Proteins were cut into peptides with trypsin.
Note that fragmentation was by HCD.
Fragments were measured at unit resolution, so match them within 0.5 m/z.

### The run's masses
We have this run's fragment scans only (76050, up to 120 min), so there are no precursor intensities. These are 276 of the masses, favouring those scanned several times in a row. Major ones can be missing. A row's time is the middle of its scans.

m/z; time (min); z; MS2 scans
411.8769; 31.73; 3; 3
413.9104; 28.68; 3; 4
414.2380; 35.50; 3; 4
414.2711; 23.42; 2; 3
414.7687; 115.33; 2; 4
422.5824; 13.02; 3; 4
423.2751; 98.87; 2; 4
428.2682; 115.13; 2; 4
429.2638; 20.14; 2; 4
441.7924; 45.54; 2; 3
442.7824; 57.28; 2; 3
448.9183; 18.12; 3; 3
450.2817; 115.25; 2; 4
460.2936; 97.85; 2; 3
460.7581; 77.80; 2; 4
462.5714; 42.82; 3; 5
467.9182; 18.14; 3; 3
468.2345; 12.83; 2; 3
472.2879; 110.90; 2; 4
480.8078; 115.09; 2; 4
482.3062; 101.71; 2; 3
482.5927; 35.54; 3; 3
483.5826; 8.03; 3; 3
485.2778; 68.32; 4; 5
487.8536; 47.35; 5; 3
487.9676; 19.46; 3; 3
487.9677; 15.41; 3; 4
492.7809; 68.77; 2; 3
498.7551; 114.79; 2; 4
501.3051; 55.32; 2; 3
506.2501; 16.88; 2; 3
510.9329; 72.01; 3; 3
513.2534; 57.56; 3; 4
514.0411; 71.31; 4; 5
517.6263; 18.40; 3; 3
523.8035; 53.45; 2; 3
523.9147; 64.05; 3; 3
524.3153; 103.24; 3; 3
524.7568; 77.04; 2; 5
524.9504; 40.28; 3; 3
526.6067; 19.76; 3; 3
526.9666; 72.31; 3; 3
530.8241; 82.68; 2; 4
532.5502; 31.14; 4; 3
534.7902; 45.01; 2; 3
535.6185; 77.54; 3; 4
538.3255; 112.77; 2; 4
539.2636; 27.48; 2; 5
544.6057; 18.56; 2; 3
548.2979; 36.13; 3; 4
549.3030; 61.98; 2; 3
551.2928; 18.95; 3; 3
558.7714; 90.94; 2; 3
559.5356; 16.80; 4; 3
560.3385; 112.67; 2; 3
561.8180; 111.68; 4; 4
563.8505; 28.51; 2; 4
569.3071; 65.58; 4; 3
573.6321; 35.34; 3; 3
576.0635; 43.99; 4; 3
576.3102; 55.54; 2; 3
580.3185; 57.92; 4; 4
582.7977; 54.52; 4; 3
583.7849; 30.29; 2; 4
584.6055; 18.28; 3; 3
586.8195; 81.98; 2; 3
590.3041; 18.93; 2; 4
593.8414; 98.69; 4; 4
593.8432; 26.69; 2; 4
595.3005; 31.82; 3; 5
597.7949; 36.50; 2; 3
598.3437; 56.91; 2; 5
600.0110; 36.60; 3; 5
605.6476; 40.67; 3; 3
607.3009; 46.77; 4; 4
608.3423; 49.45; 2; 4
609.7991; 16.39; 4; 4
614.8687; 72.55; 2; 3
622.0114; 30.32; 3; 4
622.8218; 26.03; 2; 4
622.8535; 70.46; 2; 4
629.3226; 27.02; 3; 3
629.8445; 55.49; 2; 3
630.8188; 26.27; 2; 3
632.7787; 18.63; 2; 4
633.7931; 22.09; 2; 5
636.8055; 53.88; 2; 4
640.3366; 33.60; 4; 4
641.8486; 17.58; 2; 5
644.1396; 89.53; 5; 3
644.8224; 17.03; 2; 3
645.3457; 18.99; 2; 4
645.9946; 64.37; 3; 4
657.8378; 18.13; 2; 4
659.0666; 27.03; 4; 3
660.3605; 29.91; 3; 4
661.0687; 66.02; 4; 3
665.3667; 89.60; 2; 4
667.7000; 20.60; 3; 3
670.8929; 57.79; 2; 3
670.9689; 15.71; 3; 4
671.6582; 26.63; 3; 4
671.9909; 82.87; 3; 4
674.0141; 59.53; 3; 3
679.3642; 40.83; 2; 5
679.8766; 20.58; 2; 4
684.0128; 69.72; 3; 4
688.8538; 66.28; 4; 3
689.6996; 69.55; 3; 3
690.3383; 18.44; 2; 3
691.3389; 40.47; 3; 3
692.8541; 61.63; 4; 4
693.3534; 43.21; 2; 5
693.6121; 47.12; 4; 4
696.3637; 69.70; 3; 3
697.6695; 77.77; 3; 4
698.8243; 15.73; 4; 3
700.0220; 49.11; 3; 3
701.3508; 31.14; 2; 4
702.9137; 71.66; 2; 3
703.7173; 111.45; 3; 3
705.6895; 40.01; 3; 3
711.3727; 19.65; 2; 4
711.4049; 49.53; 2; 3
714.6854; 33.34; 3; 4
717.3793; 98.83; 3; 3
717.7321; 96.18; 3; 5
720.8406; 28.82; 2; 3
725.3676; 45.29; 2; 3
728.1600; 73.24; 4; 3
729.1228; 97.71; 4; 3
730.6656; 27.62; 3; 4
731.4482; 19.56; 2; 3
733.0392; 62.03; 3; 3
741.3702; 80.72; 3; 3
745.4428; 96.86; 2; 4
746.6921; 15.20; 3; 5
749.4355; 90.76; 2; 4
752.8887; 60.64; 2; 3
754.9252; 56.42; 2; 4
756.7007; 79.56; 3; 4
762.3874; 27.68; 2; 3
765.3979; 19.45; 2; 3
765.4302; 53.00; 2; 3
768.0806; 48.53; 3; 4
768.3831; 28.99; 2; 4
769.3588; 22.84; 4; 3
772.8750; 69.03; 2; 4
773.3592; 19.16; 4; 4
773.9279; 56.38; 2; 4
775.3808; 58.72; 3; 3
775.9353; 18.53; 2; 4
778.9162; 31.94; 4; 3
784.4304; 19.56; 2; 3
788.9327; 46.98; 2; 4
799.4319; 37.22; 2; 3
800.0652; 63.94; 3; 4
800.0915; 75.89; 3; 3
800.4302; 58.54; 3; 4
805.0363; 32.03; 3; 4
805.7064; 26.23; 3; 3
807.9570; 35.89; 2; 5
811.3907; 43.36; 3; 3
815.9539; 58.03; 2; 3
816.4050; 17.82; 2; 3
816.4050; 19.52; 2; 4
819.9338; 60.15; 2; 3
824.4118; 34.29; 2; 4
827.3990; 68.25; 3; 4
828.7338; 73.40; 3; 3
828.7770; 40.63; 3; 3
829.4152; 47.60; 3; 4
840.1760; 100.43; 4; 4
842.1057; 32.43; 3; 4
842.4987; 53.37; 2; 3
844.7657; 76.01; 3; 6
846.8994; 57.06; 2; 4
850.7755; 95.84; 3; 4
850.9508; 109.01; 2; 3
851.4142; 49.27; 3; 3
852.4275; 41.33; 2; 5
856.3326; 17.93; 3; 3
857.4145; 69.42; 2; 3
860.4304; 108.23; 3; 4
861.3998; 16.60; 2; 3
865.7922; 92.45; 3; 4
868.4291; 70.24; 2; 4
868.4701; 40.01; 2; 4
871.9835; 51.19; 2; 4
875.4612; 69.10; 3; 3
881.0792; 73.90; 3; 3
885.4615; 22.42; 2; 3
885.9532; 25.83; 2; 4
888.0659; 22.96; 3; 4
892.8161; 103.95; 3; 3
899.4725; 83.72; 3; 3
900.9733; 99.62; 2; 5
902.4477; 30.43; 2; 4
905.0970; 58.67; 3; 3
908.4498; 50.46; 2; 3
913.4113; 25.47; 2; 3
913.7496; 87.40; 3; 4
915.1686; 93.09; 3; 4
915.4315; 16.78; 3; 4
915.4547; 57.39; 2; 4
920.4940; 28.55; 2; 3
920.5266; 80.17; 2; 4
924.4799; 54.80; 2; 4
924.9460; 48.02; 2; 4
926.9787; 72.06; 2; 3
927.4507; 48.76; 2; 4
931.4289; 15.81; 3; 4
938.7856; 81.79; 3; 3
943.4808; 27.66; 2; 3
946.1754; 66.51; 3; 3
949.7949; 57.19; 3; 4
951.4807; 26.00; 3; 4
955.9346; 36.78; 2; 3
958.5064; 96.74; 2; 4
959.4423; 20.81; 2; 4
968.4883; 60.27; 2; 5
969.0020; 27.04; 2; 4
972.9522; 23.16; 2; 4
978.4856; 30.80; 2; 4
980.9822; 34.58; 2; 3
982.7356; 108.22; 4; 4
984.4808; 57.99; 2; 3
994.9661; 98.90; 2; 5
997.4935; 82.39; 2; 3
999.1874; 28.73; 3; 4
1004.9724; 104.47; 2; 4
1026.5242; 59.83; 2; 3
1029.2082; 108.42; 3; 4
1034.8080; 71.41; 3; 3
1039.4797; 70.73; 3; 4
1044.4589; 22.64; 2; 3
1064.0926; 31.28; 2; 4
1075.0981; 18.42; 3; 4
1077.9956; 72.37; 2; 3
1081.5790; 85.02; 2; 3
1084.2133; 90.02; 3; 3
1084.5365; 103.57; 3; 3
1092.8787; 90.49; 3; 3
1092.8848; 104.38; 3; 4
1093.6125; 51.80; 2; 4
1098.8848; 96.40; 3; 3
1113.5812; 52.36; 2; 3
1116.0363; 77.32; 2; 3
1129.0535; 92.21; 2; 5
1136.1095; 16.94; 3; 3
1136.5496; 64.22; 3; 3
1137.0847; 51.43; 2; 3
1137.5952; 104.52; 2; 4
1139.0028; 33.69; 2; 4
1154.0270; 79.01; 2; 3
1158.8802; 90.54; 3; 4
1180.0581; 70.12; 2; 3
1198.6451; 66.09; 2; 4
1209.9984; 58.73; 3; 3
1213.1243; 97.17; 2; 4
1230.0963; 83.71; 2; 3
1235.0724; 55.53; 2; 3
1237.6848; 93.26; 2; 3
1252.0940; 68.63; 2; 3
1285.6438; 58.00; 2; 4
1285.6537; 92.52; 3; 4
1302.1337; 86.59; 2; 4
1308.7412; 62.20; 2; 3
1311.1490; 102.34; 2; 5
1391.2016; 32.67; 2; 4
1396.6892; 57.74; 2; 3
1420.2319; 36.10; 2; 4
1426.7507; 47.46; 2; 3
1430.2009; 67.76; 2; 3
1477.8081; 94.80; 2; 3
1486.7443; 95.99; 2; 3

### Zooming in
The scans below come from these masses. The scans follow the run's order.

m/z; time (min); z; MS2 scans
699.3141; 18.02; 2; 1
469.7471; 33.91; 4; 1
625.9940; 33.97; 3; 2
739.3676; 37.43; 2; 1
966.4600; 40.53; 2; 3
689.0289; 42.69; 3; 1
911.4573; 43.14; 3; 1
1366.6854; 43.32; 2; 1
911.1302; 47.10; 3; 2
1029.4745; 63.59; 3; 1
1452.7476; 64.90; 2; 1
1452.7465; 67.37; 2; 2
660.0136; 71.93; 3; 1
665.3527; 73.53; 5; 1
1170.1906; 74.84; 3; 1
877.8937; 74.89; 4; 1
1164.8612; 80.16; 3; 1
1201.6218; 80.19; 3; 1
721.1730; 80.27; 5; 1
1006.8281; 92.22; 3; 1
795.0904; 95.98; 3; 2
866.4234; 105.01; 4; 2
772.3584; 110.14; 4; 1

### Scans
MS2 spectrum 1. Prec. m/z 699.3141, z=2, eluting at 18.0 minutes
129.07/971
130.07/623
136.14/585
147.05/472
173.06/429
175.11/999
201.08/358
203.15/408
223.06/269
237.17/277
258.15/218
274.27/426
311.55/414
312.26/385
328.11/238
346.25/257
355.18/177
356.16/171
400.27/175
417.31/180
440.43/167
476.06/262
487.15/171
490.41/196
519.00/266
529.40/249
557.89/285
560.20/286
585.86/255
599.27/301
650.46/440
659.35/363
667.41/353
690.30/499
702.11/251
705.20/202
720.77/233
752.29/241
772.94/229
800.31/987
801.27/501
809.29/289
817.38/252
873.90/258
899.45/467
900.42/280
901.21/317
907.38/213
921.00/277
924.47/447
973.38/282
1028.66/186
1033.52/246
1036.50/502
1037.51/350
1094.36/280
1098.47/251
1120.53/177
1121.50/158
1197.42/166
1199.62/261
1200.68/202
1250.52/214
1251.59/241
Putative peptide: no confident match

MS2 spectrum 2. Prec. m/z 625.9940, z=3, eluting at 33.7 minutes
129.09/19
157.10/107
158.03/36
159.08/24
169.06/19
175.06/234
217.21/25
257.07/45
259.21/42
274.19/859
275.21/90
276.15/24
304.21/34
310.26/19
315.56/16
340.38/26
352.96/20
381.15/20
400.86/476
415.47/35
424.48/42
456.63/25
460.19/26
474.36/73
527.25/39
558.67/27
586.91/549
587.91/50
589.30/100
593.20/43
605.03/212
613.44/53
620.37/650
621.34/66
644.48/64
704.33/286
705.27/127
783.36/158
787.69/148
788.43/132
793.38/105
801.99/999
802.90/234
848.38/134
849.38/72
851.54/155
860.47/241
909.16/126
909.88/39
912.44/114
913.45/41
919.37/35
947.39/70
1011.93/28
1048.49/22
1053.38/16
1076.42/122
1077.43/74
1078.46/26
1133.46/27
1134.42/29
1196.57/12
Putative peptide: RFGVEDGSVEGLRAEVR
Reliability: confident
Interpreted peaks: 175.06 = y1 +R, 274.19 = y2 +V, 400.86 = y7++, 586.91 = y11++, 644.48 = y12++ +D, 860.47 = y16++, 304.21 = b2 +RF, 460.19 = b4 +GV, 589.30 = b5 +E, 704.33 = b6 +D, 381.15 = b7++ +G, 848.38 = b8 +S, 947.39 = b9 +V, 1076.42 = b10 +E, 1133.46 = b11 +G, 801.99 = b15++, 157.10 = y1-H2O, 257.07 = y2-NH3, 783.36 = y7-NH3, 912.44 = y8-NH3, 129.09 = a1, 793.38 = b15-NH3++ or b15-H2O++, 851.54 = b16++ or y16-H2O++, 620.37 = prec-H2O+++, 705.27 = b6 M+1, 849.38 = b8 M+1, 913.45 = y8-NH3 M+1, 1077.43 = b10 M+1

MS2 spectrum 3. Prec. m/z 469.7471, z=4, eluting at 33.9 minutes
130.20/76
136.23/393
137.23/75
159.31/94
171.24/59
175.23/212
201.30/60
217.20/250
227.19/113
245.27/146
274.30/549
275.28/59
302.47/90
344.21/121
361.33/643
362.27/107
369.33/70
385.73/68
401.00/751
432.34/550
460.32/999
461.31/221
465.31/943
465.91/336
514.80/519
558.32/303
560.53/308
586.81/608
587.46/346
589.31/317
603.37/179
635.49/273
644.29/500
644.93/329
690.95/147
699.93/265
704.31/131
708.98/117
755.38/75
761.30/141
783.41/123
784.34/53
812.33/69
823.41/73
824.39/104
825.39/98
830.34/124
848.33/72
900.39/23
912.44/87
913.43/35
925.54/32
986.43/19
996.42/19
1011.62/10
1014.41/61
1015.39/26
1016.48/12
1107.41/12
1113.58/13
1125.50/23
Same neutral mass as scan 2, in a different charge state and at about the same time. The peaks in common include scan 2's b5, b6, b8, y1, y2, y7++, y11++ and y12++.
Putative peptide: RFGVEDGSVEGLRAEVR
Reliability: confident
Interpreted peaks: 175.23 = y1 +R, 274.30 = y2 +V, 401.00 = y7++, 514.80 = y9++ +VE, 558.32 = y10++ +S, 586.81 = y11++ +G, 644.29 = y12++ +D, 708.98 = y13++ +E, 361.33 = b3 +RFG, 460.32 = b4 +V, 589.31 = b5 +E, 704.31 = b6 +D, 761.30 = b7 +G, 848.33 = b8 +S, 783.41 = y7-NH3, 635.49 = y12-H2O++, 699.93 = y13-H2O++, 344.21 = b3-NH3, 362.27 = b3 M+1, 461.31 = b4 M+1, 784.34 = y7-NH3 M+1

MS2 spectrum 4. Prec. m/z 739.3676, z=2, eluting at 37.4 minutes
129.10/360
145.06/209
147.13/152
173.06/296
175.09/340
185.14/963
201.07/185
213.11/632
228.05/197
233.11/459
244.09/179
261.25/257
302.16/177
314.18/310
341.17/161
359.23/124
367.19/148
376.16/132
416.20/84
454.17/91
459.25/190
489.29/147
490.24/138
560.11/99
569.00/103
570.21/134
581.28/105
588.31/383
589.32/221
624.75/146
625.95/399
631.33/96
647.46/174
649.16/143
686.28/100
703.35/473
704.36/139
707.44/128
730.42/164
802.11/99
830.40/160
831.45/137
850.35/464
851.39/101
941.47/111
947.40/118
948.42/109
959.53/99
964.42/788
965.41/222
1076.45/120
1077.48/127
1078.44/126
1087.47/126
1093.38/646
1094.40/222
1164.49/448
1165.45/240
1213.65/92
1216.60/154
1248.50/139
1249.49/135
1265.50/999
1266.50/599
Putative peptide: LVTAENFDENAVR
Reliability: confident
Interpreted peaks: 175.09 = y1 +R, 459.25 = y4 +NAV, 588.31 = y5 +E, 703.35 = y6 +D, 850.35 = y7 +F, 964.42 = y8 +N, 1093.38 = y9 +E, 1164.49 = y10 +A, 1265.50 = y11 +T, 213.11 = b2 +LV, 314.18 = b3 +T, 686.28 = y6-NH3, 947.40 = y8-NH3, 1076.45 = y9-NH3, 1248.50 = y11-NH3, 367.19 = b4-H2O, 185.14 = a2, 730.42 = prec-H2O++, 704.36 = y6 M+1, 851.39 = y7 M+1, 965.41 = y8 M+1, 1094.40 = y9 M+1, 1165.45 = y10 M+1, 1249.49 = y11-NH3 M+1, 1266.50 = y11 M+1

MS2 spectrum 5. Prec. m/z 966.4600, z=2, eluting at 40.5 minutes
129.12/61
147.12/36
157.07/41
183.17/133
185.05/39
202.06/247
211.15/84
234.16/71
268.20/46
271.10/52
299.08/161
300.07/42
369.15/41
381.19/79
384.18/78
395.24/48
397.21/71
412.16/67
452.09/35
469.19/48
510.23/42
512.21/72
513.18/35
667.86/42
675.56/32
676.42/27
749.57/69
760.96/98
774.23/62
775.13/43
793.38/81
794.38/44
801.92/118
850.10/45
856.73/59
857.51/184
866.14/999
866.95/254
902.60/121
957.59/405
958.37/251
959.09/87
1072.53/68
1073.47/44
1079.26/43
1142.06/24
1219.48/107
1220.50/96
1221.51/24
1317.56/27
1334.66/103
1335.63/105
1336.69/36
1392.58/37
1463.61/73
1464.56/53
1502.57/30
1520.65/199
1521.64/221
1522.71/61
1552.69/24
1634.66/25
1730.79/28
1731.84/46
Putative peptide: SNPLGEDFDYRKEFSK
Reliability: confident
Interpreted peaks: 147.12 = y1 +K, 234.16 = y2 +S, 381.19 = y3 +F, 510.23 = y4 +E, 794.38 = y6 +RK, 1072.53 = y8 +DY, 1219.48 = y9 +F, 1334.66 = y10 +D, 667.86 = y10++, 1463.61 = y11 +E, 1520.65 = y12 +G, 760.96 = y12++, 1730.79 = y14 +PL, 866.14 = y14++, 202.06 = b2 +SN, 299.08 = b3 +P, 412.16 = b4 +L, 469.19 = b5 +G, 129.12 = y1-H2O, 1317.56 = y10-NH3, 1502.57 = y12-H2O, 185.05 = b2-NH3, 395.24 = b4-NH3, 452.09 = b5-NH3, 271.10 = a3, 384.18 = a4, 1073.47 = y8 M+1, 1220.50 = y9 M+1, 1335.63 = y10 M+1, 1464.56 = y11 M+1, 1521.64 = y12 M+1

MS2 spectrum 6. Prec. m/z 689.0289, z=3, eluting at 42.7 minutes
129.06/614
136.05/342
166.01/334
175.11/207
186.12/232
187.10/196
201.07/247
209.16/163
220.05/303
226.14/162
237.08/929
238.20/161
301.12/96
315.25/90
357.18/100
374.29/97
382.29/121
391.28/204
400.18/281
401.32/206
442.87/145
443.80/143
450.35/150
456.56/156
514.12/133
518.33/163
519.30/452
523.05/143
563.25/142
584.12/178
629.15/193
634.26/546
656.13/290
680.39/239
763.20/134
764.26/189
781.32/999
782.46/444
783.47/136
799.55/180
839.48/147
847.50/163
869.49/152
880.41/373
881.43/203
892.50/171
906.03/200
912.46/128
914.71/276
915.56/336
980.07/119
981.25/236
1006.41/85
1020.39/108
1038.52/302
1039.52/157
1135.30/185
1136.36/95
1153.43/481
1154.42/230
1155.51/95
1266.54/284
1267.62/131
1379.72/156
Putative peptide: VHYTGKLIDGTVFDSSVAR
Reliability: confident
Interpreted peaks: 175.11 = y1 +R, 519.30 = y5, 634.26 = y6 +D, 781.32 = y7 +F, 880.41 = y8 +V, 1038.52 = y10 +GT, 1153.43 = y11 +D, 1266.54 = y12 +I, 1379.72 = y13 +L, 656.13 = y18+++, 237.08 = b2 +VH, 400.18 = b3 +Y, 201.07 = b3++, 912.46 = b8, 514.12 = b9++ +D, 906.03 = y17-H2O++, 209.16 = a2, 391.28 = y7++ or b7-H2O++, 136.05 = immonium Y, 782.46 = y7 M+1, 881.43 = y8 M+1, 1039.52 = y10 M+1, 1154.42 = y11 M+1, 1267.62 = y12 M+1

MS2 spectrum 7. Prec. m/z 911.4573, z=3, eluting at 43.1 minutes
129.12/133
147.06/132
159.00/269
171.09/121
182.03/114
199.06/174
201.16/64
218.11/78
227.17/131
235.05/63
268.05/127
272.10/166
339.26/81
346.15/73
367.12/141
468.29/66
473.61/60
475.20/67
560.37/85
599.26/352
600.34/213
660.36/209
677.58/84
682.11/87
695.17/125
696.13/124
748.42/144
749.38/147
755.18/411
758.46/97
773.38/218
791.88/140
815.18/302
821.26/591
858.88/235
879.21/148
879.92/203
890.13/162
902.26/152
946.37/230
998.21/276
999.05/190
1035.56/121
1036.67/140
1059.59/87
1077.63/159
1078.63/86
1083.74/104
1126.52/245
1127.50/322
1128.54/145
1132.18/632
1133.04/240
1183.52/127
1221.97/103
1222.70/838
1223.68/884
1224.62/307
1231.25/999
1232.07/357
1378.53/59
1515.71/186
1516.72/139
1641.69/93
Putative peptide: SALPTPHEIRN[Deamidated]HLDDYVIGQEQAK
Reliability: possible
Also possible: SALPTPHEIR[Deamidated]NHLDDYVIGQEQAK (possible)
Interpreted peaks, assuming the first: 147.06 = y1 +K, 218.11 = y2 +A, 346.15 = y3 +Q, 475.20 = y4 +E, 660.36 = y6 +GQ, 773.38 = y7 +I, 1035.56 = y9 +YV, 1378.53 = y12 +LDD, 1515.71 = y13 +H, 758.46 = y13++, 1083.74 = y18++, 1132.18 = y19++ +P, 755.18 = y19+++, 1231.25 = y21++ +PT, 821.26 = y21+++, 858.88 = y22+++ +L, 159.00 = b2 +SA, 272.10 = b3 +L, 946.37 = b9, 473.61 = b9++, 791.88 = b14++, 129.12 = y1-H2O, 201.16 = y2-NH3, 1516.72 = y13 M+1

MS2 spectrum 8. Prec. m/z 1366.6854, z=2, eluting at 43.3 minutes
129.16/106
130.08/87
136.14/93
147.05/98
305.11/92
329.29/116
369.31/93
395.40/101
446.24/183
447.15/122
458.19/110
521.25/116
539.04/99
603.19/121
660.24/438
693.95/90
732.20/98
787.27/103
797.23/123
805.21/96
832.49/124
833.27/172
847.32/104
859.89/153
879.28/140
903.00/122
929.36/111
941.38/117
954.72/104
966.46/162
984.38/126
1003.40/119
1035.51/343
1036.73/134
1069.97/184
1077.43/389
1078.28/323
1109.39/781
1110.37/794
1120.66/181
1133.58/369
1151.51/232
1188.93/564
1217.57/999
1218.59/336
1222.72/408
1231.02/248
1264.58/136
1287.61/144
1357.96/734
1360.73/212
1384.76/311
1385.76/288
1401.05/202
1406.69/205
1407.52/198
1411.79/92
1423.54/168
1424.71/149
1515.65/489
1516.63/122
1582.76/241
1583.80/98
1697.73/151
Putative peptide: SALPTPHEIRN[Deamidated]HLDDYVIGQEQAK
Reliability: probable
Interpreted peaks: 147.05 = y1 +K, 603.19 = y5, 660.24 = y6 +G, 1035.51 = y9 +YVI, 1515.65 = y13, 1231.02 = y21++, 1287.61 = y22++ +L, 369.31 = b4, 833.27 = b8, 1217.57 = b11 +IRN[Deamidated], 1582.76 = b14 +HLD, 1697.73 = b15 +D, 458.19 = y4-NH3, 941.38 = y16-H2O++, 1357.96 = prec-H2O++, 136.14 = immonium Y, 1218.59 = b11 M+1, 1516.63 = y13 M+1, 1583.80 = b14 M+1

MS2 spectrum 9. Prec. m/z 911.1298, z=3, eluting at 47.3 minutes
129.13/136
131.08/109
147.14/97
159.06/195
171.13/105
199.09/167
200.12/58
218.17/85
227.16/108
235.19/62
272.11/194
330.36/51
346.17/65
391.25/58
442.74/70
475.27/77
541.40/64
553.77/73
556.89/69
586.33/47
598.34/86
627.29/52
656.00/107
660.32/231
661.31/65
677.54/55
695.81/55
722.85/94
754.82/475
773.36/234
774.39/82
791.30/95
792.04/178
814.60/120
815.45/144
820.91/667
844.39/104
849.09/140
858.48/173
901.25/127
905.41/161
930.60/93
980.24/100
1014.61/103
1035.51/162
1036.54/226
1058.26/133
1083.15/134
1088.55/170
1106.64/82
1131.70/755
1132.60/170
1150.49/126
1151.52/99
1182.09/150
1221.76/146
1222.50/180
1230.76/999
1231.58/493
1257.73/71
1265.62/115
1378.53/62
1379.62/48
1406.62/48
Against scan 8, this peptide measures about 0.99 Da lighter. Recurring here: that scan's y1, y6, y9 and y21++.
Putative peptide: SALPTPHEIRNHLDDYVIGQEQAK
Reliability: confident
Interpreted peaks: 147.14 = y1 +K, 218.17 = y2 +A, 346.17 = y3 +Q, 475.27 = y4 +E, 660.32 = y6 +GQ, 773.36 = y7 +I, 1035.51 = y9 +YV, 1150.49 = y10 +D, 1265.62 = y11 +D, 1378.53 = y12 +L, 1014.61 = y17++, 1083.15 = y18++ +H, 1131.70 = y19++ +P, 754.82 = y19+++, 1182.09 = y20++ +T, 1230.76 = y21++ +P, 820.91 = y21+++, 858.48 = y22+++ +L, 159.06 = b2 +SA, 272.11 = b3 +L, 677.54 = b12++, 791.30 = b14++ +LD, 849.09 = b15++ +D, 930.60 = b16++ +Y, 980.24 = b17++ +V, 1036.54 = b18++ +I, 1257.73 = b22++, 129.13 = y1-H2O, 586.33 = y5-NH3, 1221.76 = y21-H2O++, 131.08 = a2, 815.45 = y14++ or b8-H2O, 905.41 = prec-H2O+++, 661.31 = y6 M+1, 774.39 = y7 M+1, 1151.52 = y10 M+1, 1379.62 = y12 M+1

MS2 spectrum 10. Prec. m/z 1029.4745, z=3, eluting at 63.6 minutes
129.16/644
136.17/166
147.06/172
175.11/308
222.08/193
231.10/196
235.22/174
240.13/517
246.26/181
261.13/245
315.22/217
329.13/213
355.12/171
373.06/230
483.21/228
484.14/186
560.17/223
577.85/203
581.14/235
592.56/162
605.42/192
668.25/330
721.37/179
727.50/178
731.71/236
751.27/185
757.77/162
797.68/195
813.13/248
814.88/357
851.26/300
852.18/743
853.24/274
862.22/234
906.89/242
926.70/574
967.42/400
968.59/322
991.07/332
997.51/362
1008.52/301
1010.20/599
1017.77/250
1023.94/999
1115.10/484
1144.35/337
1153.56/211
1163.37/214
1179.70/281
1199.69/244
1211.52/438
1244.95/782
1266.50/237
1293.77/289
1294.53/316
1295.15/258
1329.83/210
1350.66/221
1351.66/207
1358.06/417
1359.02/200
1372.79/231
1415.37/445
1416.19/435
Putative peptide: EKDGAVEAEDRVTIDFTGSVDGEEFEGGK
Reliability: confident
Interpreted peaks: 147.06 = y1 +K, 261.13 = y3 +GG, 852.18 = y8, 967.42 = y9 +D, 1153.56 = y11 +SV, 1144.35 = y21++, 1179.70 = y22++ +A, 1293.77 = y24++ +VE, 1358.06 = y26++ +GA, 1415.37 = y27++ +D, 373.06 = b3 +EKD, 757.77 = b14++, 814.88 = b15++ +D, 1211.52 = b23++, 129.16 = y1-H2O, 240.13 = b2-H2O, 355.12 = b3-H2O, 483.21 = b5-H2O, 1266.50 = b24-H2O++, 853.24 = y8 M+1

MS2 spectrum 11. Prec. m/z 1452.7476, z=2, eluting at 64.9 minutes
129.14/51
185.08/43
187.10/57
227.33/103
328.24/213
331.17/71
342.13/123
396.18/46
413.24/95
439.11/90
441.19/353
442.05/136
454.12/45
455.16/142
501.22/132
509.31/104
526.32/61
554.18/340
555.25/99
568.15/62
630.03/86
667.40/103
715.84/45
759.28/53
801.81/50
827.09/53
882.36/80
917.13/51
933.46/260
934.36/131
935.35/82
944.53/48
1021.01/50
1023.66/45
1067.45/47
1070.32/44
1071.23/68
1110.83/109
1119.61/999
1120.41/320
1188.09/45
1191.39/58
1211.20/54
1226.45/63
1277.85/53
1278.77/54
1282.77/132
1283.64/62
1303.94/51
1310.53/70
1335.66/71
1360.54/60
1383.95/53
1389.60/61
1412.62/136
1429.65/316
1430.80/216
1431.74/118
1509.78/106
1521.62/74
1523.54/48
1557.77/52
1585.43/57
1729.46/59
Putative peptide: ILDVLIPPAKN[Deamidated]NWGQTEQQQEPSAAR
Reliability: possible
Also possible: ILDVLIPPAKNNWGQTEQQQ[Deamidated]EPSAAR (unlikely); ILDVLIPPAKNN[Deamidated]WGQTEQQQEPSAAR (unlikely)
Interpreted peaks, assuming the first: 501.22 = y5, 1429.65 = y13, 1119.61 = y20++, 342.13 = b3 +ILD, 441.19 = b4 +V, 554.18 = b5 +L, 667.40 = b6 +I, 1226.45 = y11-H2O, 1412.62 = y13-NH3, 413.24 = a4, 526.32 = a5, 442.05 = b4 M+1, 555.25 = b5 M+1, 1430.80 = y13 M+1

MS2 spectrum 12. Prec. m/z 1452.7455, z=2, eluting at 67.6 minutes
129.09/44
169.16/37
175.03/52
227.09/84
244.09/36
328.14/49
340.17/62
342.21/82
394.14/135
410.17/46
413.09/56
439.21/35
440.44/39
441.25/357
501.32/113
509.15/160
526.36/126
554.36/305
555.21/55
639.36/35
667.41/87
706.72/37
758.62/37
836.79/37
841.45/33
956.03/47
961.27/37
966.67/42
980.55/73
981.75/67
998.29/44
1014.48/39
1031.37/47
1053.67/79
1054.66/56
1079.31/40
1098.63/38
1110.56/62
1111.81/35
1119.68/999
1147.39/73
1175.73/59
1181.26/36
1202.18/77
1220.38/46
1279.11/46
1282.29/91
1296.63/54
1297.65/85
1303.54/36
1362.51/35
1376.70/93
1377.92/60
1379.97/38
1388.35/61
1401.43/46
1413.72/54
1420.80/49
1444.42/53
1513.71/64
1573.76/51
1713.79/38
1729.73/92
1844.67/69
Putative peptide: ILDVLIPPAKN[Deamidated]NWGQTEQQQEPSAAR
Reliability: likely
Also possible: ILDVLIPPAKNNWGQ[Deamidated]TEQQQEPSAAR (unlikely)
Interpreted peaks, assuming the first: 175.03 = y1 +R, 501.32 = y5, 1014.48 = y9, 1729.73 = y15, 1844.67 = y16 +N[Deamidated], 1119.68 = y20++, 1282.29 = y23++ +VLI, 227.09 = b2 +IL, 342.21 = b3 +D, 441.25 = b4 +V, 554.36 = b5 +L, 667.41 = b6 +I, 1175.73 = b11, 526.36 = a5, 639.36 = a6, 555.21 = b5 M+1

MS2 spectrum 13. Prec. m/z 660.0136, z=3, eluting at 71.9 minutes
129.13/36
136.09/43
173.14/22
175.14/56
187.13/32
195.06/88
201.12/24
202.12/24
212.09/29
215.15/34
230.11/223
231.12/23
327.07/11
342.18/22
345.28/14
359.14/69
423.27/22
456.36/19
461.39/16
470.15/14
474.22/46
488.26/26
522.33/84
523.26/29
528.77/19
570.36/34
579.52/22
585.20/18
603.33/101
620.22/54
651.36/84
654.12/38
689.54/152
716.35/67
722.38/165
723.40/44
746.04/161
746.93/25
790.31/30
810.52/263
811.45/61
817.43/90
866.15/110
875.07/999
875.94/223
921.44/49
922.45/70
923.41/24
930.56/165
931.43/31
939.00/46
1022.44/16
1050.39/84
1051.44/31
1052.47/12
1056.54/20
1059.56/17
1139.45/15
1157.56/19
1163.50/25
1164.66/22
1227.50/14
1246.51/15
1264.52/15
Putative peptide: TQEELGRIETVAEYLAR
Reliability: confident
Interpreted peaks: 175.14 = y1 +R, 522.33 = y4 +YLA, 651.36 = y5 +E, 722.38 = y6 +A, 922.45 = y8 +TV, 689.54 = y12++, 746.04 = y13++ +L, 875.07 = y15++ +EE, 939.00 = y16++ +Q, 230.11 = b2 +TQ, 488.26 = b4 +EE, 1056.54 = b9, 1157.56 = b10 +T, 579.52 = b10++, 866.15 = y15-H2O++, 212.09 = b2-H2O, 570.36 = b10-H2O++, 202.12 = a2, 810.52 = b14++ or y14++, 136.09 = immonium Y, 523.26 = y4 M+1, 723.40 = y6 M+1, 923.41 = y8 M+1

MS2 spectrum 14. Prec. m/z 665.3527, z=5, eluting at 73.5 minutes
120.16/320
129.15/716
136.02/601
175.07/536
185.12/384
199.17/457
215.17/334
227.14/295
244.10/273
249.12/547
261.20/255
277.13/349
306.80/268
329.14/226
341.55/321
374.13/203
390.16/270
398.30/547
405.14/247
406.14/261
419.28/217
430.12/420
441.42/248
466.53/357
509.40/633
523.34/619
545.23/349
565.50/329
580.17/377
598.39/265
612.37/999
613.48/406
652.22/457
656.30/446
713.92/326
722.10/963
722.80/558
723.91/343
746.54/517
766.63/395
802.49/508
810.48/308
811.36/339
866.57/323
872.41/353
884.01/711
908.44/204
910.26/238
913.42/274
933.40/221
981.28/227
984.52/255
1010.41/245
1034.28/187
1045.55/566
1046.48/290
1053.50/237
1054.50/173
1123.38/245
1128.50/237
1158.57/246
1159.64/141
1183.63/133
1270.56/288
Putative peptide: LKEREEFLIPIYHQVAVQFADLHDTPGR selected as M+1
Reliability: possible
Also possible: LKEREEFLIPIYHQ[Deamidated]VAVQFADLHDTPGR (unlikely)
Interpreted peaks, assuming the first: 175.07 = y1 +R, 329.14 = y3 +PG, 430.12 = y4 +T, 545.23 = y5 +D, 398.30 = y7++ +LH, 910.26 = y8 +D, 1128.50 = y10 +FA, 713.92 = y13++ +AVQ, 652.22 = y17+++, 1034.28 = y18++ +I, 722.10 = y19+++ +P, 656.30 = b5, 1045.55 = b8 +EFL, 523.34 = b8++, 1158.57 = b9 +I, 766.63 = b12++ +PIY, 984.52 = b16++ or y25+++, 120.16 = immonium F, 136.02 = immonium Y, 1046.48 = b8 M+1, 1159.64 = b9 M+1

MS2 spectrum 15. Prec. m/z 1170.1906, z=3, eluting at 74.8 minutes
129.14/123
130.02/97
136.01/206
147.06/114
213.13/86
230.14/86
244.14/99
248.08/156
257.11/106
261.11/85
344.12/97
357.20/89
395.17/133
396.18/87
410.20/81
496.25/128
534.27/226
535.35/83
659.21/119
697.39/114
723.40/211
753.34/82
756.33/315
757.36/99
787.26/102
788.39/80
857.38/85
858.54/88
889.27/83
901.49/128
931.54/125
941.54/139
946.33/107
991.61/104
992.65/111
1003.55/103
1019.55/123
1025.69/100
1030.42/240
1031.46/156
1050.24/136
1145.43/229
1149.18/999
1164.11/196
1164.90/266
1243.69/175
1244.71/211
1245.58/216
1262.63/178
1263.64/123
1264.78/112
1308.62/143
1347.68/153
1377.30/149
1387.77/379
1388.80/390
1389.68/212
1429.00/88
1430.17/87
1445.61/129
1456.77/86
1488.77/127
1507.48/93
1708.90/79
Putative peptide: RYVDFSYVDGNEYVFM[Oxidation]DKEDYTPYTFTK
Reliability: confident
Interpreted peaks: 147.06 = y1 +K, 248.08 = y2 +T, 395.17 = y3 +F, 496.25 = y4 +T, 659.21 = y5 +Y, 756.33 = y6 +P, 857.38 = y7 +T, 901.49 = y14++, 534.27 = b4, 1030.42 = b8, 1145.43 = b9 +D, 1445.61 = b12 +GNE, 723.40 = b12++, 1377.30 = b22++, 230.14 = y2-H2O, 129.14 = a1 or y1-H2O, 992.65 = y24+++ or b16-H2O++, 1507.48 = b24++ or y12, 1164.11 = prec-H2O+++, 136.01 = immonium Y, 535.35 = b4 M+1, 757.36 = y6 M+1, 1031.46 = b8 M+1

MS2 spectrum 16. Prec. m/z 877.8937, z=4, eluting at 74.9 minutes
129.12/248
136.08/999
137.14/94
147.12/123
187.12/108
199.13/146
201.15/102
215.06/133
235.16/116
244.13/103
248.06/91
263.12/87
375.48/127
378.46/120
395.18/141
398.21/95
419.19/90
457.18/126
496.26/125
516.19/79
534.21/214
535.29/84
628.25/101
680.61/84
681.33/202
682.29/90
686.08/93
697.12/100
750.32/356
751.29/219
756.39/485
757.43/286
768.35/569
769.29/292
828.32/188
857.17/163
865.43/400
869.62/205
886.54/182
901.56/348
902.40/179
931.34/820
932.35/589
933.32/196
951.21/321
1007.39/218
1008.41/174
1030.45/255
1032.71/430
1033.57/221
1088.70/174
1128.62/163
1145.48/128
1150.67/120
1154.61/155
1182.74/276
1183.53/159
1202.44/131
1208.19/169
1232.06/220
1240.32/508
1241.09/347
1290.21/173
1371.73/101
The same neutral mass as scan 15, at another charge and at about the same time. Recurring here: that scan's b8, b9, y1, y2, y3, y4, y6 and y14++.
Putative peptide: RYVDFSYVDGNEYVFM[Oxidation]DKEDYTPYTFTK
Reliability: confident
Interpreted peaks: 147.12 = y1 +K, 248.06 = y2 +T, 395.18 = y3 +F, 496.26 = y4 +T, 756.39 = y6 +PY, 901.56 = y14++, 951.21 = y15++ +V, 1032.71 = y16++ +Y, 1182.74 = y19++ +GNE, 1240.32 = y20++ +D, 419.19 = b3 +RYV, 534.21 = b4 +D, 681.33 = b5 +F, 768.35 = b6 +S, 931.34 = b7 +Y, 1030.45 = b8 +V, 1145.48 = b9 +D, 1202.44 = b10 +G, 516.19 = b4-H2O, 750.32 = b6-H2O, 129.12 = a1 or y1-H2O, 136.08 = immonium Y, 535.29 = b4 M+1, 682.29 = b5 M+1, 757.43 = y6 M+1, 769.29 = b6 M+1, 932.35 = b7 M+1

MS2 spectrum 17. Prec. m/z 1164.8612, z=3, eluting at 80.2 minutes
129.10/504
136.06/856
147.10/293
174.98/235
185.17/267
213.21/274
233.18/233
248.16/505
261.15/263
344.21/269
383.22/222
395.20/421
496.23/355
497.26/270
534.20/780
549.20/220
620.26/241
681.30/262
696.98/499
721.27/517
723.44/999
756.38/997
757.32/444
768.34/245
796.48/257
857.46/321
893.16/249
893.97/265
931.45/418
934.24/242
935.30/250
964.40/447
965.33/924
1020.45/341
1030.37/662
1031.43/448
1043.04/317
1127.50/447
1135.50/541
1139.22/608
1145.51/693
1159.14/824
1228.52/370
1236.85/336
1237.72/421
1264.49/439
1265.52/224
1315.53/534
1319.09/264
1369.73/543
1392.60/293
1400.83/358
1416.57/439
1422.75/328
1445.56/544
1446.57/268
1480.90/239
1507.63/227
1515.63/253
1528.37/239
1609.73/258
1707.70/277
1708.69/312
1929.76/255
Compared with scan 16, the neutral mass is about 15.98 Da lighter. The peaks in common include scan 16's b7, b8, b9, y1, y2, y3, y4 and y6. Moved by the same mass, divided by the ion's charge: scan 16's y14++ to 893.16.
Putative peptide: RYVDFSYVDGNEYVFMDKEDYTPYTFTK
Reliability: confident
Interpreted peaks: 147.10 = y1 +K, 248.16 = y2 +T, 395.20 = y3 +F, 496.23 = y4 +T, 756.38 = y6 +PY, 857.46 = y7 +T, 1020.45 = y8 +Y, 1135.50 = y9 +D, 1264.49 = y10 +E, 1392.60 = y11 +K, 696.98 = y11++, 1507.63 = y12 +D, 893.16 = y14++ +FM, 534.20 = b4, 681.30 = b5 +F, 768.34 = b6 +S, 931.45 = b7 +Y, 1030.37 = b8 +V, 1145.51 = b9 +D, 1445.56 = b12 +GNE, 723.44 = b12++, 1707.70 = b14 +YV, 1236.85 = b20++, 1127.50 = b9-H2O, 129.10 = a1 or y1-H2O, 1159.14 = prec-H2O+++, 136.06 = immonium Y, 757.32 = y6 M+1, 1031.43 = b8 M+1, 1265.52 = y10 M+1, 1446.57 = b12 M+1, 1708.69 = b14 M+1

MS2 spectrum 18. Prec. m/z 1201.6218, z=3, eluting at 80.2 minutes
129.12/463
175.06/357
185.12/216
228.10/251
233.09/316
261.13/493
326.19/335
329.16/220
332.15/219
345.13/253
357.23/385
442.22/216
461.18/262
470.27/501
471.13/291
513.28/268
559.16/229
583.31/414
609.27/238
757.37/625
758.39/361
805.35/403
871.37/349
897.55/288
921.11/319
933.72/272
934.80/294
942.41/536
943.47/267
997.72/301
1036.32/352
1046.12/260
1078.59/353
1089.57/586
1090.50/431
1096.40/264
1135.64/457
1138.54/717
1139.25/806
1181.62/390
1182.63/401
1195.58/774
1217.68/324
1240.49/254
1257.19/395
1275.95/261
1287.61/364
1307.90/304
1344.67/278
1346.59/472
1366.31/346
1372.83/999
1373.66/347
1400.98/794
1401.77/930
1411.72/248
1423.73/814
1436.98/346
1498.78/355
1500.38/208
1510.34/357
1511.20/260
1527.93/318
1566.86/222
Putative peptide: GAVEIIFKGHQDVEAAQAEYVEKFANPFPAAVR selected as M+1
Reliability: confident
Interpreted peaks: 175.06 = y1 +R, 345.13 = y3 +AV, 513.28 = y5 +PA, 757.37 = y7 +PF, 871.37 = y8 +N, 942.41 = y9 +A, 1089.57 = y10 +F, 1217.68 = y11 +K, 609.27 = y11++, 1346.59 = y12 +E, 1275.95 = y23++, 1372.83 = y25++ +GH, 1436.98 = y26++ +K, 1510.34 = y27++ +F, 1182.63 = y32+++, 129.12 = b2 +GA, 228.10 = b3 +V, 357.23 = b4 +E, 470.27 = b5 +I, 583.31 = b6 +I, 997.72 = b19++, 1257.19 = b23++, 1366.31 = b25++ +FA, 329.16 = a4, 442.22 = a5, 897.55 = b17++ or b9-H2O, 1566.86 = y28++ or a15, 1195.58 = prec-H2O+++, 758.39 = y7 M+1, 943.47 = y9 M+1, 1090.50 = y10 M+1

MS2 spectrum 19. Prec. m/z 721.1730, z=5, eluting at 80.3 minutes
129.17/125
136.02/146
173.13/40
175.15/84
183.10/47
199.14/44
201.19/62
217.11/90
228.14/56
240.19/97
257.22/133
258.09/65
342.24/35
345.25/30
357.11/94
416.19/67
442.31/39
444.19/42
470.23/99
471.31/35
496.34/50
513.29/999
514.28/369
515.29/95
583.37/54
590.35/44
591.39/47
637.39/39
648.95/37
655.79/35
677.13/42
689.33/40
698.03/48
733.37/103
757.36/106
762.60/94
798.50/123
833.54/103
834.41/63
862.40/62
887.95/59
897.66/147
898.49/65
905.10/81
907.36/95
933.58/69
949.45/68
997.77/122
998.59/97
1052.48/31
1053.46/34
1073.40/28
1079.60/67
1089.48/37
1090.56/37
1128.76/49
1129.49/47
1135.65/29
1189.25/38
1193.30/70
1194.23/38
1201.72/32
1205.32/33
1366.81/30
Putative peptide: GAVEIIFKGHQDVEAAQAEYVEKFANPFPAAVR
Reliability: confident
Interpreted peaks: 175.15 = y1 +R, 345.25 = y3 +AV, 173.13 = y3++, 416.19 = y4 +A, 513.29 = y5 +P, 757.36 = y7 +PF, 1089.48 = y10 +FAN, 905.10 = y16++, 129.17 = b2 +GA, 228.14 = b3 +V, 357.11 = b4 +E, 470.23 = b5 +I, 583.37 = b6 +I, 1052.48 = b10, 698.03 = b13++ +QDV, 762.60 = b14++ +E, 833.54 = b16++ +AA, 897.66 = b17++ +Q, 997.77 = b19++ +AE, 1128.76 = b21++ +YV, 1193.30 = b22++ +E, 496.34 = y5-NH3, 257.22 = y5++ or y2-NH3, 136.02 = immonium Y, 471.31 = b5 M+1, 514.28 = y5 M+1

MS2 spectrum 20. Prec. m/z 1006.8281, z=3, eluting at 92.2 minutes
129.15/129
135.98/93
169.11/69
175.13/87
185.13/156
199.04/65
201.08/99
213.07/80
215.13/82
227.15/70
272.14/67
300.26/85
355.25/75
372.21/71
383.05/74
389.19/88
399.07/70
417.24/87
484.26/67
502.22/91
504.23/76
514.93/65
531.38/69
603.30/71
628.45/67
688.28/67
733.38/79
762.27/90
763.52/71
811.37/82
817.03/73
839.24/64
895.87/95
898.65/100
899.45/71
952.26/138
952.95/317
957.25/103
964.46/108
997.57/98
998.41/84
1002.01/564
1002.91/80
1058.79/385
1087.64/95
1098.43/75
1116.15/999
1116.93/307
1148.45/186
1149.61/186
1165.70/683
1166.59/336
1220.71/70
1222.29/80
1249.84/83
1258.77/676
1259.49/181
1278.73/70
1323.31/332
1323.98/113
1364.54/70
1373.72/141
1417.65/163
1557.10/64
Putative peptide: LASTEWVDIVNEENEVIAQASREQMR selected as M+1
Reliability: probable
Interpreted peaks: 175.13 = y1 +R, 1417.65 = y12, 895.87 = y15++ +EEN, 952.26 = y16++ +N, 1002.01 = y17++ +V, 1058.79 = y18++ +I, 1116.15 = y19++ +D, 1165.70 = y20++ +V, 1258.77 = y21++ +W, 1323.31 = y22++ +E, 1373.72 = y23++ +T, 185.13 = b2 +LA, 272.14 = b3 +S, 502.22 = b5 +TE, 688.28 = b6 +W, 417.24 = y3-NH3, 1249.84 = y21-H2O++, 355.25 = b4-H2O, 484.26 = b5-H2O, 997.57 = b9-H2O

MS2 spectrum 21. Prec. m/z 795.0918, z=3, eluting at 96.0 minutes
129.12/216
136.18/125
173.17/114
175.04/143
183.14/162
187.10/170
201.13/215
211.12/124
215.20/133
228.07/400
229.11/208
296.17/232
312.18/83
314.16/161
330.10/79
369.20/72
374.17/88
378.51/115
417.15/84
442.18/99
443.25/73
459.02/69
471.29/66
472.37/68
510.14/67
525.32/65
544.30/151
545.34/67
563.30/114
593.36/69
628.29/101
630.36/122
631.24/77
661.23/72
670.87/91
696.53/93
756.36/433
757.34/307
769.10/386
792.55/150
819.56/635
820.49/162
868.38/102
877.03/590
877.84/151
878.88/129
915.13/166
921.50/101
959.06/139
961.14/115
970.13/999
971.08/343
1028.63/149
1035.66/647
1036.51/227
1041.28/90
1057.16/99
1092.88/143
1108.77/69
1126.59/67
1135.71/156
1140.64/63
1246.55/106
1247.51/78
Putative peptide: LSIMWDTPWQPIRESAALLR
Reliability: confident
Interpreted peaks: 175.04 = y1 +R, 472.37 = y4 +ALL, 630.36 = y6 +SA, 1028.63 = y9 +IRE, 563.30 = y10++ +P, 769.10 = y13++ +PWQ, 819.56 = y14++ +T, 877.03 = y15++ +D, 970.13 = y16++ +W, 1035.66 = y17++ +M, 1135.71 = y19++ +SI, 201.13 = b2 +LS, 314.16 = b3 +I, 525.32 = y5-H2O, 961.14 = y16-H2O++, 1126.59 = y19-H2O++, 183.14 = b2-H2O, 296.17 = b3-H2O, 173.17 = a2, 417.15 = a4

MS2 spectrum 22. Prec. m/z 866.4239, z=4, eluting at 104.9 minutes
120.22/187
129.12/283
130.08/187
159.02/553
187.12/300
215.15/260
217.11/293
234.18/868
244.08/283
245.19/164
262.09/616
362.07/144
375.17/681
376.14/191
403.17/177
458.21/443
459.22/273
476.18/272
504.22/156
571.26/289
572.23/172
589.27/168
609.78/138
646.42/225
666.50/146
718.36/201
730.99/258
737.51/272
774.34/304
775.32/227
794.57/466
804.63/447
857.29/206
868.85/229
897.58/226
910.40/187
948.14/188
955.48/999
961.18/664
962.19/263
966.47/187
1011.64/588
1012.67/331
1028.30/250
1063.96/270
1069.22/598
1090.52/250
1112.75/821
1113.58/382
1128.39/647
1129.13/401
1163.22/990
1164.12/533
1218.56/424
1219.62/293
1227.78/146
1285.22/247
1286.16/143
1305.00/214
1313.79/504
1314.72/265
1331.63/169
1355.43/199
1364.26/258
Putative peptide: NFITLFTGNETSDTWFNAAIAMNKPW[Oxidation]SEKL
Reliability: possible
Also possible: NFITLFTGNETSDTWFNAAIAM[Oxidation]NKPWSEKL (unlikely)
Interpreted peaks, assuming the first: 868.85 = y15++, 961.18 = y16++ +W, 1069.22 = y18++ +DT, 1285.22 = y22++, 857.29 = y22+++, 1313.79 = y23++ +G, 1364.26 = y24++ +T, 262.09 = b2 +NF, 375.17 = b3 +I, 589.27 = b5 +TL, 244.08 = b2-H2O, 571.26 = b5-H2O, 718.36 = b6-H2O, 234.18 = a2, 458.21 = b4-H2O or y4-H2O, 476.18 = y4 or b4, 120.22 = immonium F, 159.02 = immonium W, 376.14 = b3 M+1

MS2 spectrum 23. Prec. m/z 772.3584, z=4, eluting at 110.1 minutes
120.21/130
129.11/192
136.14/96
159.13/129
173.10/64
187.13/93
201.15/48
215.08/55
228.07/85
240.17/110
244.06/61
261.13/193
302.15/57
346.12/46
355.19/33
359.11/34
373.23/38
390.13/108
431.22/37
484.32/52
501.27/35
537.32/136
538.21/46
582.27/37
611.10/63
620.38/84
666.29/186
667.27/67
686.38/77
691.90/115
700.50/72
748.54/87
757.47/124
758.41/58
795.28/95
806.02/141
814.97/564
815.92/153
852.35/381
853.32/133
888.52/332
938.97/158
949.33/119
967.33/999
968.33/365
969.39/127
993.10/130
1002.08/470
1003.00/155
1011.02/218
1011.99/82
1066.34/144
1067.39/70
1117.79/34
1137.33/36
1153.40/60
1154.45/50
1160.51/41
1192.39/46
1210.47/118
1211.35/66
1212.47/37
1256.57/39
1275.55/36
The same neutral mass as scan 10, at another charge, but 47 min later. Shared peaks include scan 10's b14++, b15++, y3, y8, y9 and y11.
Putative peptide: EKDGAVEAEDRVTIDFTGSVDGEEFEGGK
Reliability: confident
Interpreted peaks: 261.13 = y3 +GGK, 390.13 = y4 +E, 537.32 = y5 +F, 666.29 = y6 +E, 795.28 = y7 +E, 852.35 = y8 +G, 967.33 = y9 +D, 1066.34 = y10 +V, 1153.40 = y11 +S, 1210.47 = y12 +G, 501.27 = b5, 757.47 = b14++, 814.97 = b15++ +D, 888.52 = b16++ +F, 938.97 = b17++ +T, 1011.02 = b19++ +GS, 1275.55 = b24++, 129.11 = y1-H2O, 244.06 = y3-NH3, 949.33 = y9-H2O, 1192.39 = y12-H2O, 240.17 = b2-H2O, 355.19 = b3-H2O, 582.27 = b6-H2O, 748.54 = b14-H2O++, 806.02 = b15-H2O++, 1002.08 = b19-H2O++, 187.13 = y2-NH3 or b3++, 538.21 = y5 M+1, 667.27 = y6 M+1, 853.32 = y8 M+1, 968.33 = y9 M+1, 1067.39 = y10 M+1, 1154.45 = y11 M+1, 1211.35 = y12 M+1

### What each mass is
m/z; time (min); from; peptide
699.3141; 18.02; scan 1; unknown
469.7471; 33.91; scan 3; RFGVEDGSVEGLRAEVR
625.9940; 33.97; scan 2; RFGVEDGSVEGLRAEVR
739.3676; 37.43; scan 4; LVTAENFDENAVR
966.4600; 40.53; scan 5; SNPLGEDFDYRKEFSK
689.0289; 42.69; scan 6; VHYTGKLIDGTVFDSSVAR
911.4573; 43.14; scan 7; SALPTPHEIRN[Deamidated]HLDDYVIGQEQAK (site uncertain)
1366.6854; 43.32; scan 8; SALPTPHEIRN[Deamidated]HLDDYVIGQEQAK
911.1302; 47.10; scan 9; SALPTPHEIRNHLDDYVIGQEQAK
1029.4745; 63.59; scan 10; EKDGAVEAEDRVTIDFTGSVDGEEFEGGK
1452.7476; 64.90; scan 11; ILDVLIPPAKN[Deamidated]NWGQTEQQQEPSAAR (only a guess)
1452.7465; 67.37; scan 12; ILDVLIPPAKN[Deamidated]NWGQTEQQQEPSAAR (uncertain)
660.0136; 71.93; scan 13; TQEELGRIETVAEYLAR
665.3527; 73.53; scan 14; LKEREEFLIPIYHQVAVQFADLHDTPGR selected as M+1 (modification uncertain)
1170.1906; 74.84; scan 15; RYVDFSYVDGNEYVFM[Oxidation]DKEDYTPYTFTK
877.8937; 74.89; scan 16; RYVDFSYVDGNEYVFM[Oxidation]DKEDYTPYTFTK
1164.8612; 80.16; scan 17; RYVDFSYVDGNEYVFMDKEDYTPYTFTK
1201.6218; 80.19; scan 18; GAVEIIFKGHQDVEAAQAEYVEKFANPFPAAVR selected as M+1
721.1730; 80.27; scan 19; GAVEIIFKGHQDVEAAQAEYVEKFANPFPAAVR
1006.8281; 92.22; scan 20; LASTEWVDIVNEENEVIAQASREQMR selected as M+1
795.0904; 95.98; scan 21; LSIMWDTPWQPIRESAALLR
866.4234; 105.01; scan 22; NFITLFTGNETSDTWFNAAIAMNKPW[Oxidation]SEKL (site uncertain)
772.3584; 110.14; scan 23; EKDGAVEAEDRVTIDFTGSVDGEEFEGGK